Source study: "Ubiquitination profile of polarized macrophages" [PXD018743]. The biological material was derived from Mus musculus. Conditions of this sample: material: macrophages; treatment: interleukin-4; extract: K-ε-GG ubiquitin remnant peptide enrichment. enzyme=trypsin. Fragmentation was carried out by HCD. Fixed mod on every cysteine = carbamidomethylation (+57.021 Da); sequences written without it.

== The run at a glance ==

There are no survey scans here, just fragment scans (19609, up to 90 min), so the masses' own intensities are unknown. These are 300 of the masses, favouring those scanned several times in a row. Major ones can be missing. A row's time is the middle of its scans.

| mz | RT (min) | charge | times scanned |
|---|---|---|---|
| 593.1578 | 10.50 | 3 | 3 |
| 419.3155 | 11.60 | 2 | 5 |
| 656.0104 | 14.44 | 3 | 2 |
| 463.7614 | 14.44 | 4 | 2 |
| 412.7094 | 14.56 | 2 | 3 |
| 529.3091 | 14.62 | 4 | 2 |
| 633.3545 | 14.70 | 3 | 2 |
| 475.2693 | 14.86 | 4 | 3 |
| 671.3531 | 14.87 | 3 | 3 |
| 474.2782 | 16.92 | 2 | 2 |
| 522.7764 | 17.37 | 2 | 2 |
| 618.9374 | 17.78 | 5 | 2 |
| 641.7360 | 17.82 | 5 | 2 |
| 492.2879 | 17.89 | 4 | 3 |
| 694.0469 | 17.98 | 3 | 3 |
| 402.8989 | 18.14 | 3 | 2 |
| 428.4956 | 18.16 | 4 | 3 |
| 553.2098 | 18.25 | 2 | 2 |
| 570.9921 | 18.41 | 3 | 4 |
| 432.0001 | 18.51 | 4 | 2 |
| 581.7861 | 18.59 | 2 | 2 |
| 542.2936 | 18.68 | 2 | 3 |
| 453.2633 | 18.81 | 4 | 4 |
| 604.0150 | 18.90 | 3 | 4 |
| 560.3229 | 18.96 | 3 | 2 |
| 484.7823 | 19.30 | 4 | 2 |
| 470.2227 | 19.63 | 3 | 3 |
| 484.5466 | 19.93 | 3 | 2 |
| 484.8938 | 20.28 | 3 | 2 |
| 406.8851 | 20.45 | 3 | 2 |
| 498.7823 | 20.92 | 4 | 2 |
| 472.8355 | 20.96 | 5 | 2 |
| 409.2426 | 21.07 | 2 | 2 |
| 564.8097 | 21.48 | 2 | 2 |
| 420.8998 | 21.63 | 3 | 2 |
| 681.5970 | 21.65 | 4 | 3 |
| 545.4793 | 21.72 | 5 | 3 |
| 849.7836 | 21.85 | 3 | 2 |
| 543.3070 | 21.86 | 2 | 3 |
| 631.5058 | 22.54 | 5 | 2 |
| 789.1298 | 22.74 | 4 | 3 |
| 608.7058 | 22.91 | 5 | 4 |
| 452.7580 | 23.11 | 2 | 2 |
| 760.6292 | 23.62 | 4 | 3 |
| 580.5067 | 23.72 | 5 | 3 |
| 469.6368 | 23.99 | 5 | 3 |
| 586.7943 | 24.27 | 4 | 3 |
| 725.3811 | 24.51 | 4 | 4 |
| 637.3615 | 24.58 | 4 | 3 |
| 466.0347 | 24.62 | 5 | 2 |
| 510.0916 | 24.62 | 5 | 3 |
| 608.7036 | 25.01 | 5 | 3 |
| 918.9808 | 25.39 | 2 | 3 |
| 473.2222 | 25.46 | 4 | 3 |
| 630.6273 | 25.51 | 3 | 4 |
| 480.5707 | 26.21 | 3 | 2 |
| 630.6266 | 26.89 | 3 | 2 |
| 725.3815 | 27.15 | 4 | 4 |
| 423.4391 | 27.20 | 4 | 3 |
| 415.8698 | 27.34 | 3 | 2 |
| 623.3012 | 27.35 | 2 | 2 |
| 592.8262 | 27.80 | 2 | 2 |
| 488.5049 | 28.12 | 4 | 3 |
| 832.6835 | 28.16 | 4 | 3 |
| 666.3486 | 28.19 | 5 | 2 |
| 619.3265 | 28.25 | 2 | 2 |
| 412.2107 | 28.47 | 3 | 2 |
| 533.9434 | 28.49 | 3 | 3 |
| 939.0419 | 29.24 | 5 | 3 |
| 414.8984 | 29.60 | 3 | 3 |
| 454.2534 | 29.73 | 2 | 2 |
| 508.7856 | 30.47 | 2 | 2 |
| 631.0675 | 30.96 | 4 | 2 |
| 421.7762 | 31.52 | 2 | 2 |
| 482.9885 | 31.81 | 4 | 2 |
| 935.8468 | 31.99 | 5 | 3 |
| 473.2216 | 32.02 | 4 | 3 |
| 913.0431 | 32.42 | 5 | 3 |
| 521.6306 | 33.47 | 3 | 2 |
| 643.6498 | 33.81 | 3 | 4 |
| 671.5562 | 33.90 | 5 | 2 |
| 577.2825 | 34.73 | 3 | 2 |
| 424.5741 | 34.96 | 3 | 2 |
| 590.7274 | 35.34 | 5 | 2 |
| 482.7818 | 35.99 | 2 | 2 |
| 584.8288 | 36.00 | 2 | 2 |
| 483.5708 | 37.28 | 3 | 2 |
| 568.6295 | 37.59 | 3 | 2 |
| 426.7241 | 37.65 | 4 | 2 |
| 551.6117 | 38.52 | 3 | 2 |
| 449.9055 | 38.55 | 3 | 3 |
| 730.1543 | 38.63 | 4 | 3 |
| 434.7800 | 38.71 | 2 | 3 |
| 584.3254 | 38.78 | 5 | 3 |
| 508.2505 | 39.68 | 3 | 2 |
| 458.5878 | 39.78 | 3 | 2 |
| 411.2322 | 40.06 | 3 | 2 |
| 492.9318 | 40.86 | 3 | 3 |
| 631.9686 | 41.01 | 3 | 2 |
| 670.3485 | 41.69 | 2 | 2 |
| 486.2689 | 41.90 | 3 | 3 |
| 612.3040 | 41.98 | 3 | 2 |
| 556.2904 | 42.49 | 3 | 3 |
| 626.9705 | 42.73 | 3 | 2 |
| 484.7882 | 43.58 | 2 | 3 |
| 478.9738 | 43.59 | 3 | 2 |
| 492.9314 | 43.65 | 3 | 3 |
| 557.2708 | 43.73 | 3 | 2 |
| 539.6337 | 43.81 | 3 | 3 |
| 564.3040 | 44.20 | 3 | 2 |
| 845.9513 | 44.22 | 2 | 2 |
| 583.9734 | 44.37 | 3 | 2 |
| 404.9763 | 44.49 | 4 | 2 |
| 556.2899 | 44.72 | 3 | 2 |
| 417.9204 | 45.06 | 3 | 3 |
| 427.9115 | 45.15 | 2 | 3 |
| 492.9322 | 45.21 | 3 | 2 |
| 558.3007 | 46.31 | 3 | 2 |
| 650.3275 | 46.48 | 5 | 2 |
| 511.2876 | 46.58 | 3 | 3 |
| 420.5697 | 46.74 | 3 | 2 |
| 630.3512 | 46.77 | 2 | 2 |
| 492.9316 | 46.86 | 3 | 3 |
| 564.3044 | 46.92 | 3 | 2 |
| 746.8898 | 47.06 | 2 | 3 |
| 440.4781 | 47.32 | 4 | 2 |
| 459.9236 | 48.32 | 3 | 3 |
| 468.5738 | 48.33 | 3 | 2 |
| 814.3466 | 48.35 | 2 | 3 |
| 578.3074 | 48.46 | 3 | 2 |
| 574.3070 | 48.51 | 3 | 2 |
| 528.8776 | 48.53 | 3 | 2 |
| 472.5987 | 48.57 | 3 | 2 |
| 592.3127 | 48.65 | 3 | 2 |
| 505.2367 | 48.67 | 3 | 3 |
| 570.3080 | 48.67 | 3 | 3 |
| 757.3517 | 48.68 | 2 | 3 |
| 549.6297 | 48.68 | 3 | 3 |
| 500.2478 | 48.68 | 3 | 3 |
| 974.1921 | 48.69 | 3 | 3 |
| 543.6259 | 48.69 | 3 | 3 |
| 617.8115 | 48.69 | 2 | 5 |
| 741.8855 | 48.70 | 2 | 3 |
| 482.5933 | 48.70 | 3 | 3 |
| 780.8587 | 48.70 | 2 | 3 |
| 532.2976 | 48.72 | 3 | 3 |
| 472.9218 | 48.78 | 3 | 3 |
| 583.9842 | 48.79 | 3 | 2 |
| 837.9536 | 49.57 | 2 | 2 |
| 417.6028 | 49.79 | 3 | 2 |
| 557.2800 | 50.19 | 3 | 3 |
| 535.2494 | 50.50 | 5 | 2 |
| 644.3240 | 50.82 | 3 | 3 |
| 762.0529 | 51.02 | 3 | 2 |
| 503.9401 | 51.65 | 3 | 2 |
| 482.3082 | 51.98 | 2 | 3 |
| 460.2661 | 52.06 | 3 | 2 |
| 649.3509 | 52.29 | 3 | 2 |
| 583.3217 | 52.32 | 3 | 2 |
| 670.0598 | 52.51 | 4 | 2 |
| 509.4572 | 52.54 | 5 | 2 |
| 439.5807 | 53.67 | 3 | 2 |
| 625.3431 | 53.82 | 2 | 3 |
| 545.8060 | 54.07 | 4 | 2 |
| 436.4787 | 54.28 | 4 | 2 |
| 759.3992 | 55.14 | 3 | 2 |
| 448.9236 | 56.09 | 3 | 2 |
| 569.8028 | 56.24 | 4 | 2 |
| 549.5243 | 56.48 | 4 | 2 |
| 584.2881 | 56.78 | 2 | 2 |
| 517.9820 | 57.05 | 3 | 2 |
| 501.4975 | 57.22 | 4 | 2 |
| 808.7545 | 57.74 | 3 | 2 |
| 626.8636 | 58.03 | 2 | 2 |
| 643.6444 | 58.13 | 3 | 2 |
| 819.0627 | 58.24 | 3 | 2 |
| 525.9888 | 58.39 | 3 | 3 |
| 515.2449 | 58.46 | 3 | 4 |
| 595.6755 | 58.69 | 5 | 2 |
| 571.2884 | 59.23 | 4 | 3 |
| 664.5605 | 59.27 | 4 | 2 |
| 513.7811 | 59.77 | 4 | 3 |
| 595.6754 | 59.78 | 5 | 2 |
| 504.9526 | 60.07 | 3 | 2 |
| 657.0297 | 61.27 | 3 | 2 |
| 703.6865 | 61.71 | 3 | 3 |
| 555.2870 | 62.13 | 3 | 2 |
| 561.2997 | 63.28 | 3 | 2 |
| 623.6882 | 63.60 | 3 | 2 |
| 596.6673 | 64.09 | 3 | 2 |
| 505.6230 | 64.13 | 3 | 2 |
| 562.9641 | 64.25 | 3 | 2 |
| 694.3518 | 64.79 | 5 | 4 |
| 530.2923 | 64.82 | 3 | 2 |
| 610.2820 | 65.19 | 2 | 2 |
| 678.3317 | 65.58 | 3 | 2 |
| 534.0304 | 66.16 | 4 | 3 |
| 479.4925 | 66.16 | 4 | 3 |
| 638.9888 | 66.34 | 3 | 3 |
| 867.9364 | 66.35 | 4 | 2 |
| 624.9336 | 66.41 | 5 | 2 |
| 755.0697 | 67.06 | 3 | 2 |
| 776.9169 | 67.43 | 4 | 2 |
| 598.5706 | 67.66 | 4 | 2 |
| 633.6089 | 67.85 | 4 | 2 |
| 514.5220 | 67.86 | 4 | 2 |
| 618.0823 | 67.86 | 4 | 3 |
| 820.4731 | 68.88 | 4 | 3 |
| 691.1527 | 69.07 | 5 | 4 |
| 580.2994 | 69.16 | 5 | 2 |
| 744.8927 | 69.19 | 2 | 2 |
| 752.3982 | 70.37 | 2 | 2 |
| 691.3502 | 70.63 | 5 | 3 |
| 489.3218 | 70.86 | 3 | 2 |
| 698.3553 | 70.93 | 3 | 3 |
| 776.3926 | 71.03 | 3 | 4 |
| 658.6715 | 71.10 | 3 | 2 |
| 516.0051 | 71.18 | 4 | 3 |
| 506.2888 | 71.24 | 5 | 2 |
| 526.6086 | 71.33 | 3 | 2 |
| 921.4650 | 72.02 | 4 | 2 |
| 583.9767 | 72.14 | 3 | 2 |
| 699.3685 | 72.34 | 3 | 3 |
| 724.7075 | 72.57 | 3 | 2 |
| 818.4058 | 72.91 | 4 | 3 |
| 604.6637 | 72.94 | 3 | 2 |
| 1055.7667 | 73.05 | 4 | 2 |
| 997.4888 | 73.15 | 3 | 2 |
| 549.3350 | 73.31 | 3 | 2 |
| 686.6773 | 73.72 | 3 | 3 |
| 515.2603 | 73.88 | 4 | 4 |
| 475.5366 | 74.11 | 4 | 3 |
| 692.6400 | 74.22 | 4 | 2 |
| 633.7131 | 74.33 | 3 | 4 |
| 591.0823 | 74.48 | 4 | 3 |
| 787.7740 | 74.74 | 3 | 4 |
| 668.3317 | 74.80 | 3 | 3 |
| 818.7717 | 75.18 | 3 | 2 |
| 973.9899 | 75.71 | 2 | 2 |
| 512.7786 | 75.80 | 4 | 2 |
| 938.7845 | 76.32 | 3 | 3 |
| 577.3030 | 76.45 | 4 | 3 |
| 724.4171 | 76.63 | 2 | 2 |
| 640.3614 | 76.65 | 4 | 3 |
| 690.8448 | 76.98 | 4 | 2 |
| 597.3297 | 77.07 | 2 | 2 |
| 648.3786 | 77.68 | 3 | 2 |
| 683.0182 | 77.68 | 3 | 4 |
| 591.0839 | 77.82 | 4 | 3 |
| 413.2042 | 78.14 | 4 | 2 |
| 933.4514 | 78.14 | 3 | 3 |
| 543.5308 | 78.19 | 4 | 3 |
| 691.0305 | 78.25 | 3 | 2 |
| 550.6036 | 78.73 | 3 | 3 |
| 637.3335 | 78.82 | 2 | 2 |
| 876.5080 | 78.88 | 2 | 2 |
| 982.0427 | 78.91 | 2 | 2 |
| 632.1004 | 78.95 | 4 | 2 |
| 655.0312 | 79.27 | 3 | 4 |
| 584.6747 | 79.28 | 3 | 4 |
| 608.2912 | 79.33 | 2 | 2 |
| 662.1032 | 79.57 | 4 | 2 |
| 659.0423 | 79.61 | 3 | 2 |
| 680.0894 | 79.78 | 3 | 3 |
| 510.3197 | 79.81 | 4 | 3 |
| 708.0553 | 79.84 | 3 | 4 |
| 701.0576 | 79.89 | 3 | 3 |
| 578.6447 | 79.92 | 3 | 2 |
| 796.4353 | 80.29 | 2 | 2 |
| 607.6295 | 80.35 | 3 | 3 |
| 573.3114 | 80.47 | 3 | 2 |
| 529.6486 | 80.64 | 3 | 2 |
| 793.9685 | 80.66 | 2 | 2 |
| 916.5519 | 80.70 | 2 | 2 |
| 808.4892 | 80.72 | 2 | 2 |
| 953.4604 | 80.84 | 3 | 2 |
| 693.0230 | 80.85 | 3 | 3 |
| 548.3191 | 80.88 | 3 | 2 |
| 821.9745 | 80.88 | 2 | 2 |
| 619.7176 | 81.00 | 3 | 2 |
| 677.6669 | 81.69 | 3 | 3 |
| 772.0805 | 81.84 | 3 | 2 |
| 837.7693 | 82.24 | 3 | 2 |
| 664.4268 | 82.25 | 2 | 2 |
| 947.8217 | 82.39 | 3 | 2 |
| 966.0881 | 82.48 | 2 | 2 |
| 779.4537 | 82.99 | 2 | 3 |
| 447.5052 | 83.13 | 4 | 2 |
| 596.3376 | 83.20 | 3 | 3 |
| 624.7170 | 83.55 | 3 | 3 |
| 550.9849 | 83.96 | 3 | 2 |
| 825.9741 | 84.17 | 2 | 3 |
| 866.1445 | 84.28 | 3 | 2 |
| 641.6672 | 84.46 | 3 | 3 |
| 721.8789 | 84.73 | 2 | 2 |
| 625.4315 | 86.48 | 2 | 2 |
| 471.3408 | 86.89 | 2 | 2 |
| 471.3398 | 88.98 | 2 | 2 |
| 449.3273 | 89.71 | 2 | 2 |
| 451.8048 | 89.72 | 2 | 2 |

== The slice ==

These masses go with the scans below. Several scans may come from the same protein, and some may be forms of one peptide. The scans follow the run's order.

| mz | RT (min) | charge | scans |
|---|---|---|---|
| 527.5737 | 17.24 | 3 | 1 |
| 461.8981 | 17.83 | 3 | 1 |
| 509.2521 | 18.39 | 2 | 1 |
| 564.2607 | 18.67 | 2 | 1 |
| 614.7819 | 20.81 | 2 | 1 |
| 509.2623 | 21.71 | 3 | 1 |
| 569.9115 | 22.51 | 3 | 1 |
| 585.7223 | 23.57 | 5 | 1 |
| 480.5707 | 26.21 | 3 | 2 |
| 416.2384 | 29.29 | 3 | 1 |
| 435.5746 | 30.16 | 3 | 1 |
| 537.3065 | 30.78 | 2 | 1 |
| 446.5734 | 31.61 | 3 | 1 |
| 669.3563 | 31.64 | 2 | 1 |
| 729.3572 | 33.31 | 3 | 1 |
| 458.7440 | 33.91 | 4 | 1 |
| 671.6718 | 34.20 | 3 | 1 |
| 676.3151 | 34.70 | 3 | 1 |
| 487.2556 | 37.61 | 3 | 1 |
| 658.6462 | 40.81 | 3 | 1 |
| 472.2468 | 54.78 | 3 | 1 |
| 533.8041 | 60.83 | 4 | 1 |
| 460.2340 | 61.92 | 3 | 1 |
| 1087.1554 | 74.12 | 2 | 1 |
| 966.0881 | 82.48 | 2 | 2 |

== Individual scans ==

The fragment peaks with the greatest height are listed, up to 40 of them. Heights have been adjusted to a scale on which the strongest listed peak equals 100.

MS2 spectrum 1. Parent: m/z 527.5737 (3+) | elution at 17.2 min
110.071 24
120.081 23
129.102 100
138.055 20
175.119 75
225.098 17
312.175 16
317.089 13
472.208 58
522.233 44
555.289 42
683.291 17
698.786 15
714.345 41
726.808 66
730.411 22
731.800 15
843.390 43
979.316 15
Best hit: KSCSFQEK(+114.04)CHR
Est. probability: 0.99
Peaks accounted for: 175.119: y1, 312.175: y2, 472.208: y3, 714.345: y4, 843.390: y5, 683.291: y9^2, 726.808: y10^2, 110.071: Imm-H, 120.081: Imm-F

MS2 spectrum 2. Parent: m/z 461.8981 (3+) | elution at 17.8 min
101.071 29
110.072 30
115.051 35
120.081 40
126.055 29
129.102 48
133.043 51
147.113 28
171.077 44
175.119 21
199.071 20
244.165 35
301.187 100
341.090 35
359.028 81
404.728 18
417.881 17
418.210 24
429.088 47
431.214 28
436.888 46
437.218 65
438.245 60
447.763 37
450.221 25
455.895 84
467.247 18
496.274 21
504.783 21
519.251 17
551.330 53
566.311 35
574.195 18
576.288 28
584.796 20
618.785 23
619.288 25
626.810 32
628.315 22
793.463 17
Best hit: QSCNTK(+114.04)LHGPK
Est. probability: 0.99
Peaks accounted for: 147.113: y1, 244.165: y2, 301.187: y3, 438.245: y4, 551.330: y5, 793.463: y6, 447.763: y7^2, 504.783: y8^2, 584.796: y9^2, 628.315: y10^2, 619.288: b10^2, 129.102: y1-18, 496.274: y8-17^2, 576.288: y9-17^2, 199.071: b2-17, 574.195: b5-17, 101.071: a1, 455.895: prec-18^3, 110.072: Imm-H, 133.043: Imm-C(cam)

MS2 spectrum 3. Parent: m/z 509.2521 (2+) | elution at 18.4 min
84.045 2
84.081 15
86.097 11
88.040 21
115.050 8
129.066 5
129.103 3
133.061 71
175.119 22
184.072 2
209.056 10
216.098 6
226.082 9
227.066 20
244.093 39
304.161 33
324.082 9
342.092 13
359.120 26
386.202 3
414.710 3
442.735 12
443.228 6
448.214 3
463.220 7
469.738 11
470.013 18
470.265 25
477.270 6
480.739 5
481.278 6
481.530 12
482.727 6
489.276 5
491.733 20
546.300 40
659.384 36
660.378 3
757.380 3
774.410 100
Best hit: DQDLK(+114.04)ER
Est. probability: 0.99
Peaks accounted for: 175.119: y1, 304.161: y2, 546.300: y3, 659.384: y4, 774.410: y5, 244.093: b2, 359.120: b3, 757.380: y5-17, 442.735: y6-18^2, 443.228: y6-17^2, 226.082: b2-18, 227.066: b2-17, 342.092: b3-17, 88.040: a1, 216.098: a2, 84.045: Imm-E-18, 86.097: Imm-L/I

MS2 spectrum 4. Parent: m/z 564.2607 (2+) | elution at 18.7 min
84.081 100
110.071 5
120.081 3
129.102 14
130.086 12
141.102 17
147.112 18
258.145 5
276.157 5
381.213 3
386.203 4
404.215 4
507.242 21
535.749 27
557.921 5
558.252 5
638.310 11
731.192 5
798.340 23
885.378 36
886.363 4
Best hit: K(+114.04)SCSFQEK
Est. probability: 0.99
Peaks accounted for: 147.112: y1, 276.157: y2, 404.215: y3, 638.310: y5, 798.340: y6, 885.378: y7, 129.102: y1-18, 130.086: y1-17, 258.145: y2-18, 386.203: y3-18, 84.081: Imm-K-17, 120.081: Imm-F

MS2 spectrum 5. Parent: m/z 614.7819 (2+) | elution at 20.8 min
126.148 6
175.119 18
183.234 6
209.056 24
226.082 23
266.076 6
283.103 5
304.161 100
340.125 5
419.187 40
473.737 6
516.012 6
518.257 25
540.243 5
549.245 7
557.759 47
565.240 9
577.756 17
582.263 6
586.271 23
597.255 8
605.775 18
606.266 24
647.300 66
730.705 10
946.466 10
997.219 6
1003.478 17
Best hit: (-17.03)-QNGGK(+114.04)EVDER
Est. probability: 0.99
Peaks accounted for: 175.119: y1, 304.161: y2, 419.187: y3, 518.257: y4, 647.300: y5, 946.466: y7, 473.737: y7^2, 1003.478: y8, 226.082: b2, 283.103: b3, 340.125: b4, 582.263: b5, 209.056: b2-17, 266.076: b3-17, 565.240: b5-17, 605.775: prec-18^2, 606.266: prec-17^2

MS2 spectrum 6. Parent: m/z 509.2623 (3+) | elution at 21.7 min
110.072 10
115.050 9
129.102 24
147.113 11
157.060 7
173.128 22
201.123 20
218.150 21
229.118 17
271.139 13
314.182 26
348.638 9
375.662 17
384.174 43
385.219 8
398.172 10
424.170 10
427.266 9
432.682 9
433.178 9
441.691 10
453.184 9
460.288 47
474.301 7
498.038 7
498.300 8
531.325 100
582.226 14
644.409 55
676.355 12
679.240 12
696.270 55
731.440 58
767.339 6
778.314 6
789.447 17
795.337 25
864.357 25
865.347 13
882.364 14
Best hit: SNNHENVSLAK(+114.04)AK
Est. probability: 0.99
Peaks accounted for: 147.113: y1, 218.150: y2, 460.288: y3, 531.325: y4, 644.409: y5, 731.440: y6, 453.184: b4, 582.226: b5, 696.270: b6, 348.638: b6^2, 795.337: b7, 398.172: b7^2, 882.364: b8, 441.691: b8^2, 129.102: y1-18, 201.123: y2-17, 679.240: b6-17, 778.314: b7-17, 864.357: b8-18, 865.347: b8-17, 432.682: b8-18^2, 433.178: b8-17^2, 767.339: a7, 314.182: int AK(+114.04), 385.219: int AK(+114.04)A, 427.266: int LAK(+114.04), 498.300: int LAK(+114.04)A, 110.072: Imm-H

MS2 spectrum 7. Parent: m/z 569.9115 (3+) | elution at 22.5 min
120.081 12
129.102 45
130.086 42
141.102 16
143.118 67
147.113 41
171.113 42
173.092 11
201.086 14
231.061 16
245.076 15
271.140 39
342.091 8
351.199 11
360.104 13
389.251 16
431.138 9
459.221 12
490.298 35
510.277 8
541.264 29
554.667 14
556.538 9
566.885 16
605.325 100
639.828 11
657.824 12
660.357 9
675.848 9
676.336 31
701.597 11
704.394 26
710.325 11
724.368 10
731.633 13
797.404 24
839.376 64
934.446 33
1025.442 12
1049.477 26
Best hit: VAEDDEDDDVDTK(+114.04)K
Est. probability: 0.99
Peaks accounted for: 147.113: y1, 389.251: y2, 490.298: y3, 605.325: y4, 704.394: y5, 934.446: y7, 1049.477: y8, 171.113: b2, 129.102: y1-18, 130.086: y1-17, 143.118: a2, 173.092: int AE-28, 201.086: int AE, 231.061: int DD, 245.076: int ED, 342.091: int EDD-18, 360.104: int EDD, 431.138: int AEDD, 459.221: int DTK(+114.04)

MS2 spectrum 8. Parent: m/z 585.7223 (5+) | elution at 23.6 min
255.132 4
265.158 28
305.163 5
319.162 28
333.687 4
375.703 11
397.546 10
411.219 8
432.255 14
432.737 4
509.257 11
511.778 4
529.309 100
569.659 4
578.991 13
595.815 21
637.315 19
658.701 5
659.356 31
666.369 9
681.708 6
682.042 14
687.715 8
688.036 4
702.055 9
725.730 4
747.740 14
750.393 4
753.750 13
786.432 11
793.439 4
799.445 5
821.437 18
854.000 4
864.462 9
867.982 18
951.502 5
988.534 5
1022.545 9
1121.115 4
Best hit: RGHSAQIAKPIRPGQHPAASPTHPGTVR
Est. probability: 0.90
Peaks accounted for: 432.255: y4, 529.309: y5, 265.158: y5^2, 666.369: y6, 333.687: y6^2, 864.462: y8, 432.737: y8^2, 951.502: y9, 1022.545: y10, 511.778: y10^2, 595.815: y12^2, 397.546: y12^3, 988.534: y19^2, 659.356: y19^3, 702.055: y20^3, 725.730: y21^3, 509.257: b5, 255.132: b5^2, 637.315: b6, 319.162: b6^2, 750.393: b7, 375.703: b7^2, 821.437: b8, 411.219: b8^2, 799.445: b15^2, 867.982: b16^2, 578.991: b16^3, 658.701: b19^3, 687.715: b20^3, 753.750: b22^3, 1121.115: b22-18^2, 793.439: a8

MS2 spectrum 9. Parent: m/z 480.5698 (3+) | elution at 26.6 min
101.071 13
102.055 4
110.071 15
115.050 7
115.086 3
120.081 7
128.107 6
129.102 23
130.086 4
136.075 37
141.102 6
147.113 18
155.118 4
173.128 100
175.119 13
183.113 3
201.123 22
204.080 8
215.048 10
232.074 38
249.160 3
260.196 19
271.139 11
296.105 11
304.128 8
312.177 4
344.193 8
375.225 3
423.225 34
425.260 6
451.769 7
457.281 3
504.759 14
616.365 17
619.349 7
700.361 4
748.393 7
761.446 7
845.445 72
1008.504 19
Best hit: TVACYPEK(+114.04)TTR
Est. probability: 0.99
Peaks accounted for: 175.119: y1, 619.349: y4, 748.393: y5, 845.445: y6, 423.225: y6^2, 1008.504: y7, 504.759: y7^2, 201.123: b2, 183.113: b2-18, 173.128: a2, 204.080: int AC-28, 232.074: int AC, 344.193: int K(+114.04)T, 102.055: Imm-E, 136.075: Imm-Y

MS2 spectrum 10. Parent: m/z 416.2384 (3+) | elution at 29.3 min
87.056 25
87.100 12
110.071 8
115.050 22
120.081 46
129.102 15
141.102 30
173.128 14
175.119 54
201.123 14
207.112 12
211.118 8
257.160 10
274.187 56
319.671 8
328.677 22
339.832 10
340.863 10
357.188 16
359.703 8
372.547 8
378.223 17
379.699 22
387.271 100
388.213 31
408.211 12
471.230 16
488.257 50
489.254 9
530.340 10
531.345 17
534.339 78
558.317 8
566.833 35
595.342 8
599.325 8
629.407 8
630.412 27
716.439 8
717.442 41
Best hit: ARENK(+114.04)FIVR
Est. probability: 0.99
Peaks accounted for: 175.119: y1, 274.187: y2, 387.271: y3, 534.339: y4, 357.188: b3, 471.230: b4, 257.160: y2-17, 211.118: b2-17, 87.056: Imm-N, 120.081: Imm-F

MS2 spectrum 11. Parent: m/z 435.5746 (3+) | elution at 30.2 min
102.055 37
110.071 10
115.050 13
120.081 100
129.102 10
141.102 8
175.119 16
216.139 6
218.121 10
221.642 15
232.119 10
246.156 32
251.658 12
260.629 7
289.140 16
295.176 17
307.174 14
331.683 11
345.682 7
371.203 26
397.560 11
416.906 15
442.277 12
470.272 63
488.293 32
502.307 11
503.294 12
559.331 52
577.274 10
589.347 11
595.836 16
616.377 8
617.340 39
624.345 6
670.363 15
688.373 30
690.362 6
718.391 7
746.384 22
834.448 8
Best hit: VRDVFEAK(+114.04)AR
Est. probability: 0.99
Peaks accounted for: 175.119: y1, 246.156: y2, 488.293: y3, 559.331: y4, 688.373: y5, 371.203: b3, 470.272: b4, 617.340: b5, 746.384: b6, 670.363: y5-18, 120.081: b2-17^2, 442.277: a4, 589.347: a5, 718.391: a6, 102.055: Imm-E

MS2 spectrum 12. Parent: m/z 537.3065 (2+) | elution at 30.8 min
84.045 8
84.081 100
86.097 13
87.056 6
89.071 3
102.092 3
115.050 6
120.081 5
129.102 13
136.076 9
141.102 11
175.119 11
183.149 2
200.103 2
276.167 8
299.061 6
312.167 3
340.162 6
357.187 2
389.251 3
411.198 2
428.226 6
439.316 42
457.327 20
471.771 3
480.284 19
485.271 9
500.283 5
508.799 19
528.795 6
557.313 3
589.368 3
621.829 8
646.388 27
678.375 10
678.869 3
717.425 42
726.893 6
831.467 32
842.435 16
Best hit: K(+114.04)NAGSLLTR
Est. probability: 0.99
Peaks accounted for: 175.119: y1, 276.167: y2, 389.251: y3, 589.368: y5, 646.388: y6, 717.425: y7, 831.467: y8, 357.187: b2, 428.226: b3, 340.162: b2-17, 411.198: b3-17, 528.795: prec-17^2, 86.097: Imm-L/I, 87.056: Imm-N

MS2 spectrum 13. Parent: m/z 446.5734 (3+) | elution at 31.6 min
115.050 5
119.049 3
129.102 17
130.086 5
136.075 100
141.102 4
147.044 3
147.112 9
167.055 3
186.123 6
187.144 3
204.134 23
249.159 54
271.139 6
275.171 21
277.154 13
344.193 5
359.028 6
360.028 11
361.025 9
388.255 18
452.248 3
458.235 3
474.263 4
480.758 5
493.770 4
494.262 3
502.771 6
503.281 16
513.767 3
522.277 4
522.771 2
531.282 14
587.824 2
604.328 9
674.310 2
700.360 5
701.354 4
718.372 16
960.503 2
Best hit: YLTK(+114.04)NTDLAGK
Est. probability: 0.99
Peaks accounted for: 147.112: y1, 204.134: y2, 275.171: y3, 388.255: y4, 503.281: y5, 604.328: y6, 718.372: y7, 960.503: y8, 480.758: y8^2, 531.282: y9^2, 587.824: y10^2, 277.154: b2, 129.102: y1-18, 130.086: y1-17, 186.123: y2-18, 700.360: y7-18, 522.277: y9-18^2, 522.771: y9-17^2, 249.159: a2, 344.193: int TK(+114.04), 458.235: int TK(+114.04)N, 136.075: Imm-Y

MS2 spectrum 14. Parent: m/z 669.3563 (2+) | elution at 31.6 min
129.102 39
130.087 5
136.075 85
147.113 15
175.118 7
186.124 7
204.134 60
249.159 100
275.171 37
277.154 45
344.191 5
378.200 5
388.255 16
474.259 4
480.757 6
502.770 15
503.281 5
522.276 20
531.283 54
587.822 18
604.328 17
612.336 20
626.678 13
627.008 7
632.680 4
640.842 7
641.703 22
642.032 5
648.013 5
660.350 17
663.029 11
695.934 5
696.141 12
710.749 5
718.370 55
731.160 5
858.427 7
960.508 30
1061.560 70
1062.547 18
The same neutral mass as scan 13, at another charge and at about the same time. Recurring here: scan 13's y4, y5, y6, y7, y8, y8^2, y9^2 and y10^2.
Best hit: YLTK(+114.04)NTDLAGK
Est. probability: 0.99
Peaks accounted for: 147.113: y1, 204.134: y2, 275.171: y3, 388.255: y4, 503.281: y5, 604.328: y6, 718.370: y7, 960.508: y8, 480.757: y8^2, 1061.560: y9, 531.283: y9^2, 587.822: y10^2, 277.154: b2, 378.200: b3, 129.102: y1-18, 130.087: y1-17, 186.124: y2-18, 522.276: y9-18^2, 249.159: a2, 660.350: prec-18^2, 344.191: int TK(+114.04), 136.075: Imm-Y

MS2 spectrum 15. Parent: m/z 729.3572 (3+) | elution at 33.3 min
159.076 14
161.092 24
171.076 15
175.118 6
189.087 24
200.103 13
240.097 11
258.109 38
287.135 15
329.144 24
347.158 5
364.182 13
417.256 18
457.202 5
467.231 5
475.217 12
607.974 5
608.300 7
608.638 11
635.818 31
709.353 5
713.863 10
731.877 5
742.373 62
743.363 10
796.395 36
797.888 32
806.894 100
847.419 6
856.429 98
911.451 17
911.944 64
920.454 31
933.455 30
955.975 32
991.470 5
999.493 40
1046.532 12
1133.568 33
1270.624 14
Best hit: TSSAQVEGGVHSLHSYEK(+114.04)R
Est. probability: 0.99
Peaks accounted for: 175.118: y1, 417.256: y2, 796.395: y5, 933.455: y6, 467.231: y6^2, 1046.532: y7, 1133.568: y8, 1270.624: y9, 635.818: y9^2, 713.863: y11^2, 742.373: y12^2, 806.894: y13^2, 856.429: y14^2, 920.454: y15^2, 955.975: y16^2, 999.493: y17^2, 189.087: b2, 347.158: b4, 475.217: b5, 797.888: y13-18^2, 847.419: y14-18^2, 911.451: y15-18^2, 911.944: y15-17^2, 171.076: b2-18, 258.109: b3-18, 329.144: b4-18, 457.202: b5-18, 161.092: a2, 159.076: int SA, 200.103: int AQ, 287.135: int SAQ

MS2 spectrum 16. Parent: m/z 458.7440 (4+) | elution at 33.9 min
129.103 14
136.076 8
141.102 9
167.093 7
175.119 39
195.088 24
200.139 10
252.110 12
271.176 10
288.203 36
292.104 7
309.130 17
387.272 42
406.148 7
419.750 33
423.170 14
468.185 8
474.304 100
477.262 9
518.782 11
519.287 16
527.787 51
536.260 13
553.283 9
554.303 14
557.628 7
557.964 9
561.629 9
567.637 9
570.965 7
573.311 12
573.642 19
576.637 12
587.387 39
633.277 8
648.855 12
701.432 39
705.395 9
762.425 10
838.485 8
Best hit: NGHNLK(+114.04)TDHNLSVLR
Est. probability: 0.99
Peaks accounted for: 175.119: y1, 288.203: y2, 387.272: y3, 474.304: y4, 587.387: y5, 701.432: y6, 838.485: y7, 419.750: y7^2, 477.262: y8^2, 527.787: y9^2, 648.855: y10^2, 705.395: y11^2, 762.425: y12^2, 554.303: y13^3, 573.311: y14^3, 309.130: b3, 423.170: b4, 536.260: b5, 553.283: b14^3, 271.176: y2-17, 518.782: y9-18^2, 292.104: b3-17, 406.148: b4-17, 167.093: int GH-28, 195.088: int GH, 252.110: int HN, 468.185: int TDHN, 573.642: y14^3 iso1

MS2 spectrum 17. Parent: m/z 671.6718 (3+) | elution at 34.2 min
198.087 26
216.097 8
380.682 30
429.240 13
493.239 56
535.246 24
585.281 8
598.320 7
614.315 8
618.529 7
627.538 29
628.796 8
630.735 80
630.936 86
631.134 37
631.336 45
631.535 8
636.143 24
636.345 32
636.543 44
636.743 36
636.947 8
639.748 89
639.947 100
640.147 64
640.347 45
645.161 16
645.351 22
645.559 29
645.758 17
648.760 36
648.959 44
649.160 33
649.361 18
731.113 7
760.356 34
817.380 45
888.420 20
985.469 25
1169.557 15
Best hit: GSALSK(+114.04)VSPSPAGPQGSSER
Est. probability: 0.90
Peaks accounted for: 535.246: y5, 760.356: y7, 380.682: y7^2, 817.380: y8, 888.420: y9, 985.469: y10, 493.239: y10^2, 1169.557: y12, 585.281: y12^2, 628.796: y13^2, 216.097: b3, 198.087: b3-18, 640.347: b6-18

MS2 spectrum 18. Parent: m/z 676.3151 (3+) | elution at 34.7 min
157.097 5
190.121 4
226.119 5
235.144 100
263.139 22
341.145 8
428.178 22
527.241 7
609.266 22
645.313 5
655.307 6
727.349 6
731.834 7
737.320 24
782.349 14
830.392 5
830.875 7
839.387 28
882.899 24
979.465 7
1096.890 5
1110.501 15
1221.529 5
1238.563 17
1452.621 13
Best hit: YVSPQDVQMK(+114.04)QSCNTK
Est. probability: 0.90
Peaks accounted for: 609.266: y5, 737.320: y6, 979.465: y7, 1110.501: y8, 1238.563: y9, 839.387: y13^2, 882.899: y14^2, 263.139: b2, 1221.529: y9-17, 782.349: y12-17^2, 830.875: y13-17^2, 235.144: a2, 226.119: int PQ, 341.145: int PQD, 428.178: int SPQD

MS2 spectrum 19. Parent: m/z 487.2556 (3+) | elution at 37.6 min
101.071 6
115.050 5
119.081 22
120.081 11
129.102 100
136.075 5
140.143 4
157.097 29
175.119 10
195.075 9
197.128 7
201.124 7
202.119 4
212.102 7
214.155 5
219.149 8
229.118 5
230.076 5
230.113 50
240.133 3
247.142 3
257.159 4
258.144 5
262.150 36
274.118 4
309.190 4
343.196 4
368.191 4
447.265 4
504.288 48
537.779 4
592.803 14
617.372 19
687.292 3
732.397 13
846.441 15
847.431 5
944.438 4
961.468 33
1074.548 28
Best hit: GVTQIDNDLK(+114.04)SR
Est. probability: 0.99
Peaks accounted for: 175.119: y1, 262.150: y2, 504.288: y3, 617.372: y4, 309.190: y4^2, 732.397: y5, 846.441: y6, 961.468: y7, 1074.548: y8, 537.779: y8^2, 157.097: b2, 258.144: b3, 944.438: y7-17, 592.803: y9-18^2, 240.133: b3-18, 368.191: b4-18, 129.102: a2, 201.124: int VT, 202.119: int TQ-28, 212.102: int TQ-18, 229.118: int ID, 230.076: int DN, 230.113: int TQ, 343.196: int TQI, 101.071: Imm-Q

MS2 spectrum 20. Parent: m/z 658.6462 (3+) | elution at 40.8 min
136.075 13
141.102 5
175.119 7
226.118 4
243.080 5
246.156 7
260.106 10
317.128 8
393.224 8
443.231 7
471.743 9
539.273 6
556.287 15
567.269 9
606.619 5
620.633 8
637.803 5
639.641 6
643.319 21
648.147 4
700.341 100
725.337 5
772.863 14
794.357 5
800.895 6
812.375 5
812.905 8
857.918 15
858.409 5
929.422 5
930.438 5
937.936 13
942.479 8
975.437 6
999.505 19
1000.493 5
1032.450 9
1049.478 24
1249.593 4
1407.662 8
Best hit: VCGLHGTSYGK(+114.04)GSYFAR
Est. probability: 0.99
Peaks accounted for: 175.119: y1, 246.156: y2, 393.224: y3, 556.287: y4, 643.319: y5, 700.341: y6, 942.479: y7, 471.743: y7^2, 999.505: y8, 1249.593: y10, 1407.662: y12, 772.863: y13^2, 857.918: y15^2, 937.936: y16^2, 260.106: b2, 317.128: b3, 567.269: b5, 725.337: b7, 812.375: b8, 975.437: b9, 1032.450: b10, 637.803: b11^2, 929.422: y16-17^2, 794.357: b8-18, 539.273: a5, 136.075: Imm-Y

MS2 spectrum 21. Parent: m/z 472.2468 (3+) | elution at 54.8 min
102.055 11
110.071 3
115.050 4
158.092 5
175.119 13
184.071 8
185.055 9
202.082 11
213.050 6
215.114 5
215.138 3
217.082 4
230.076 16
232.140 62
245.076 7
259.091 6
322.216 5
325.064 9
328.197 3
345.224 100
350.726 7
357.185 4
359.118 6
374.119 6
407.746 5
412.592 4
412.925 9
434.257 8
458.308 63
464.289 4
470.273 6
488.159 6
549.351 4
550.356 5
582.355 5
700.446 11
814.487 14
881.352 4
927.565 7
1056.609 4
Best hit: NDEELNK(+114.04)LLGR
Est. probability: 0.99
Peaks accounted for: 175.119: y1, 232.140: y2, 345.224: y3, 458.308: y4, 700.446: y5, 350.726: y5^2, 814.487: y6, 407.746: y6^2, 927.565: y7, 464.289: y7^2, 1056.609: y8, 230.076: b2, 359.118: b3, 488.159: b4, 158.092: y1-17, 215.114: y2-17, 328.197: y3-17, 213.050: b2-17, 202.082: a2, 217.082: int DE-28, 245.076: int DE, 259.091: int EE, 357.185: int NK(+114.04), 374.119: int DEE, 470.273: int LNK(+114.04), 102.055: Imm-E

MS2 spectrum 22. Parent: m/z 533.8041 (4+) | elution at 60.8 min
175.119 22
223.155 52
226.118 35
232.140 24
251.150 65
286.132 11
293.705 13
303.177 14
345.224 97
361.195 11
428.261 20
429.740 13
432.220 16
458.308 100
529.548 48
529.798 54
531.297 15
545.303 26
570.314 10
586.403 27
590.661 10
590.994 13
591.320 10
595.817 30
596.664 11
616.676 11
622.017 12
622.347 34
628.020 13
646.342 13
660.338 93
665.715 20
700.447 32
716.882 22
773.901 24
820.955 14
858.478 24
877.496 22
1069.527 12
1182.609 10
Relative to scan 21, this peptide measures about 717.47 Da heavier. Recurring here: that scan's y1, y2, y3 and y4.
Best hit: HLQLAIRNDEELNKLLGR
Est. probability: 0.99
Peaks accounted for: 175.119: y1, 232.140: y2, 345.224: y3, 458.308: y4, 586.403: y5, 293.705: y5^2, 700.447: y6, 820.955: y14^2, 877.496: y15^2, 628.020: y16^3, 665.715: y17^3, 251.150: b2, 531.297: b9^2, 595.817: b10^2, 660.338: b11^2, 716.882: b12^2, 773.901: b13^2, 596.664: b15^3, 361.195: b3-18, 223.155: a2, 529.548: prec-17^4, 529.798: prec-17^4 iso1

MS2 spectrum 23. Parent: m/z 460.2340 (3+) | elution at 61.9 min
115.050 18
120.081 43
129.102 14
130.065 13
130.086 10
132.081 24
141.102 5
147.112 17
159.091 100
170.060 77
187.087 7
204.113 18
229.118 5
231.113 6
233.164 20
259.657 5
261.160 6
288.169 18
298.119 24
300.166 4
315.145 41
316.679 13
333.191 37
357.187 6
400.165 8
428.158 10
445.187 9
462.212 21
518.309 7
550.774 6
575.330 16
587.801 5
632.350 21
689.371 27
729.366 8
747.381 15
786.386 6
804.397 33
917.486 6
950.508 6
Best hit: WQFLDGGK(+114.04)WK
Est. probability: 0.99
Peaks accounted for: 147.112: y1, 333.191: y2, 575.330: y3, 288.169: y3^2, 632.350: y4, 316.679: y4^2, 689.371: y5, 804.397: y6, 917.486: y7, 315.145: b2, 462.212: b3, 129.102: y1-18, 130.086: y1-17, 786.386: y6-18, 587.801: y9-18^2, 298.119: b2-17, 445.187: b3-17, 115.050: int GG, 229.118: int LD, 233.164: int FL-28, 261.160: int FL, 300.166: int GK(+114.04), 357.187: int GGK(+114.04), 120.081: Imm-F, 159.091: Imm-W

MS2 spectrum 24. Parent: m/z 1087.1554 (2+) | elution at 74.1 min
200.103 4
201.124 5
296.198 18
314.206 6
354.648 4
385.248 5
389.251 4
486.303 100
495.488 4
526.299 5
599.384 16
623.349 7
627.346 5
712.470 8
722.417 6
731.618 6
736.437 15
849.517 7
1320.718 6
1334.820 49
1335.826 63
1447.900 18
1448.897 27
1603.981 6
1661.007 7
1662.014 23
Best hit: VTIAQGGVLPNIQAVLLPK(+114.04)K
Est. probability: 0.98
Peaks accounted for: 389.251: y2, 486.303: y3, 599.384: y4, 712.470: y5, 1334.820: y11, 1447.900: y12, 1603.981: y14, 1661.007: y15, 201.124: b2, 314.206: b3, 385.248: b4, 627.346: b7, 296.198: b3-18, 200.103: int AQ, 623.349: int PNIQAV, 1335.826: y11 iso1, 1448.897: y12 iso1

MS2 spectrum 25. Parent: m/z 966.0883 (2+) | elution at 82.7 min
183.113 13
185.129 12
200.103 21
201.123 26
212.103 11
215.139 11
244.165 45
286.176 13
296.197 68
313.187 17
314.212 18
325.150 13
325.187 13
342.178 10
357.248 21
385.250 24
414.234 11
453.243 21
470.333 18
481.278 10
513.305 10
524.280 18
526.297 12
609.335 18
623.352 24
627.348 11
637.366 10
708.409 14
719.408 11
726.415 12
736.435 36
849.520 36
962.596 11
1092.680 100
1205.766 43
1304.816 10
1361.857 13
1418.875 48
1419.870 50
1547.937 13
Relative to scan 24, the neutral mass is about 242.13 Da lighter. Shared peaks include scan 24's b2, b3, b4 and b7. Moved by the same mass: scan 24's y3 to 244.165 (y2 here), y4 to 357.248 (y3 here), y5 to 470.333 (y4 here), y11 to 1092.680 (y10 here), y12 to 1205.766 (y11 here).
Best hit: VTIAQGGVLPNIQAVLLPK
Est. probability: 0.99
Peaks accounted for: 244.165: y2, 357.248: y3, 470.333: y4, 1092.680: y10, 1205.766: y11, 1361.857: y13, 1418.875: y14, 201.123: b2, 314.212: b3, 385.250: b4, 513.305: b5, 627.348: b7, 726.415: b8, 183.113: b2-18, 296.197: b3-18, 609.335: b7-18, 708.409: b8-18, 185.129: int IA, 200.103: int AQ, 212.103: int PN, 215.139: int TI, 286.176: int TIA, 313.187: int IAQ, 325.187: int LPN, 342.178: int QGGV, 414.234: int TIAQ, 453.243: int PNIQ, 524.280: int PNIQA, 623.352: int PNIQAV, 1419.870: y14 iso1

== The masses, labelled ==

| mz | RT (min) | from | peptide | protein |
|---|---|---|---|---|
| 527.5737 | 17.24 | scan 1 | KSCSFQEK(+114.04)CHR | Parp12 |
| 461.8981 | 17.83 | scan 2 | QSCNTK(+114.04)LHGPK | Parp12 |
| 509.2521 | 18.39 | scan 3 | DQDLK(+114.04)ER | Hpgds (or a close relative) |
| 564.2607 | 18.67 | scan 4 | K(+114.04)SCSFQEK | Parp12 |
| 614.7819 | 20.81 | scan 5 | (-17.03)-QNGGK(+114.04)EVDER | Parp12 |
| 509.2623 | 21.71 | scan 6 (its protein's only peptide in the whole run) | SNNHENVSLAK(+114.04)AK | Ythdc1 (rests on one peptide) |
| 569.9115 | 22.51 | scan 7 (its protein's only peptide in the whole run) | VAEDDEDDDVDTK(+114.04)K | Ptma (rests on one peptide) |
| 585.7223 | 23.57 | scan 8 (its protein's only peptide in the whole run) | RGHSAQIAKPIRPGQHPAASPTHPGTVR | Kif5b (rests on one peptide) |
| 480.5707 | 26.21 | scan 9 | TVACYPEK(+114.04)TTR | Sesn2 |
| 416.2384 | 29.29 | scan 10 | ARENK(+114.04)FIVR | Atp6v1c1 |
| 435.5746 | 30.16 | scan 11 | VRDVFEAK(+114.04)AR | Impdh2 |
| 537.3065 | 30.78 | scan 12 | K(+114.04)NAGSLLTR | Atp6v1c1 |
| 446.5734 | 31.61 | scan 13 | YLTK(+114.04)NTDLAGK | Hpgds |
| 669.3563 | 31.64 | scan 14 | YLTK(+114.04)NTDLAGK | Hpgds |
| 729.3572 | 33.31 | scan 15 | TSSAQVEGGVHSLHSYEK(+114.04)R | Impdh2 |
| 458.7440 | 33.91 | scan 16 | NGHNLK(+114.04)TDHNLSVLR | Parp12 |
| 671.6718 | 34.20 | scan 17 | GSALSK(+114.04)VSPSPAGPQGSSER | Parp12 |
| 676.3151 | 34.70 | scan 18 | YVSPQDVQMK(+114.04)QSCNTK | Parp12 |
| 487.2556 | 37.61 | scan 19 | GVTQIDNDLK(+114.04)SR | Atp6v1c1 |
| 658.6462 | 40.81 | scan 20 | VCGLHGTSYGK(+114.04)GSYFAR | Parp12 |
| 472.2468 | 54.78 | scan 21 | NDEELNK(+114.04)LLGR | H2ac4 (or a close relative) |
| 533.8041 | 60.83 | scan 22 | HLQLAIRNDEELNKLLGR | H2ac4 (or a close relative) |
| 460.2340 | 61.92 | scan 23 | WQFLDGGK(+114.04)WK | Parp12 |
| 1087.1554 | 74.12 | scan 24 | VTIAQGGVLPNIQAVLLPK(+114.04)K | H2ac4 (or a close relative) |
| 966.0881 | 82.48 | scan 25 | VTIAQGGVLPNIQAVLLPK | H2ac4 (or a close relative) |

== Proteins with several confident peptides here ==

- Scans 1, 2, 4, 5, 16, 17, 18, 20 and 23: 9 peptides of Protein mono-ADP-ribosyltransferase PARP12 (Parp12, Q8BZ20). These scans cover residues 123-137, 246-265, 292-302, 311-320, 472-492, 561-570 and 593-609 of its 711 residues.
- Scans 3, 13 and 14: 2 peptides of Hematopoietic prostaglandin D synthase (Hpgds, Q9JHF7). These scans cover residues 70-80 and 108-114 of its 199 residues. 1 of the peptides could also come from a close relative.
- Scans 10, 12 and 19: 3 peptides of V-type proton ATPase subunit C 1 (Atp6v1c1, Q9Z1G3). These scans cover residues 128-139, 156-164 and 241-249 of its 382 residues.
- Scans 11 and 15: 2 peptides of Inosine-5'-monophosphate dehydrogenase 2 (Impdh2, P24547). These scans cover residues 127-136 and 494-512 of its 514 residues.
- Scans 21, 22, 24 and 25: 4 peptides of Histone H2A type 1-B (H2ac4, C0HKE1). These scans cover residues 83-120 of its 130 residues. Each could also come from a close relative.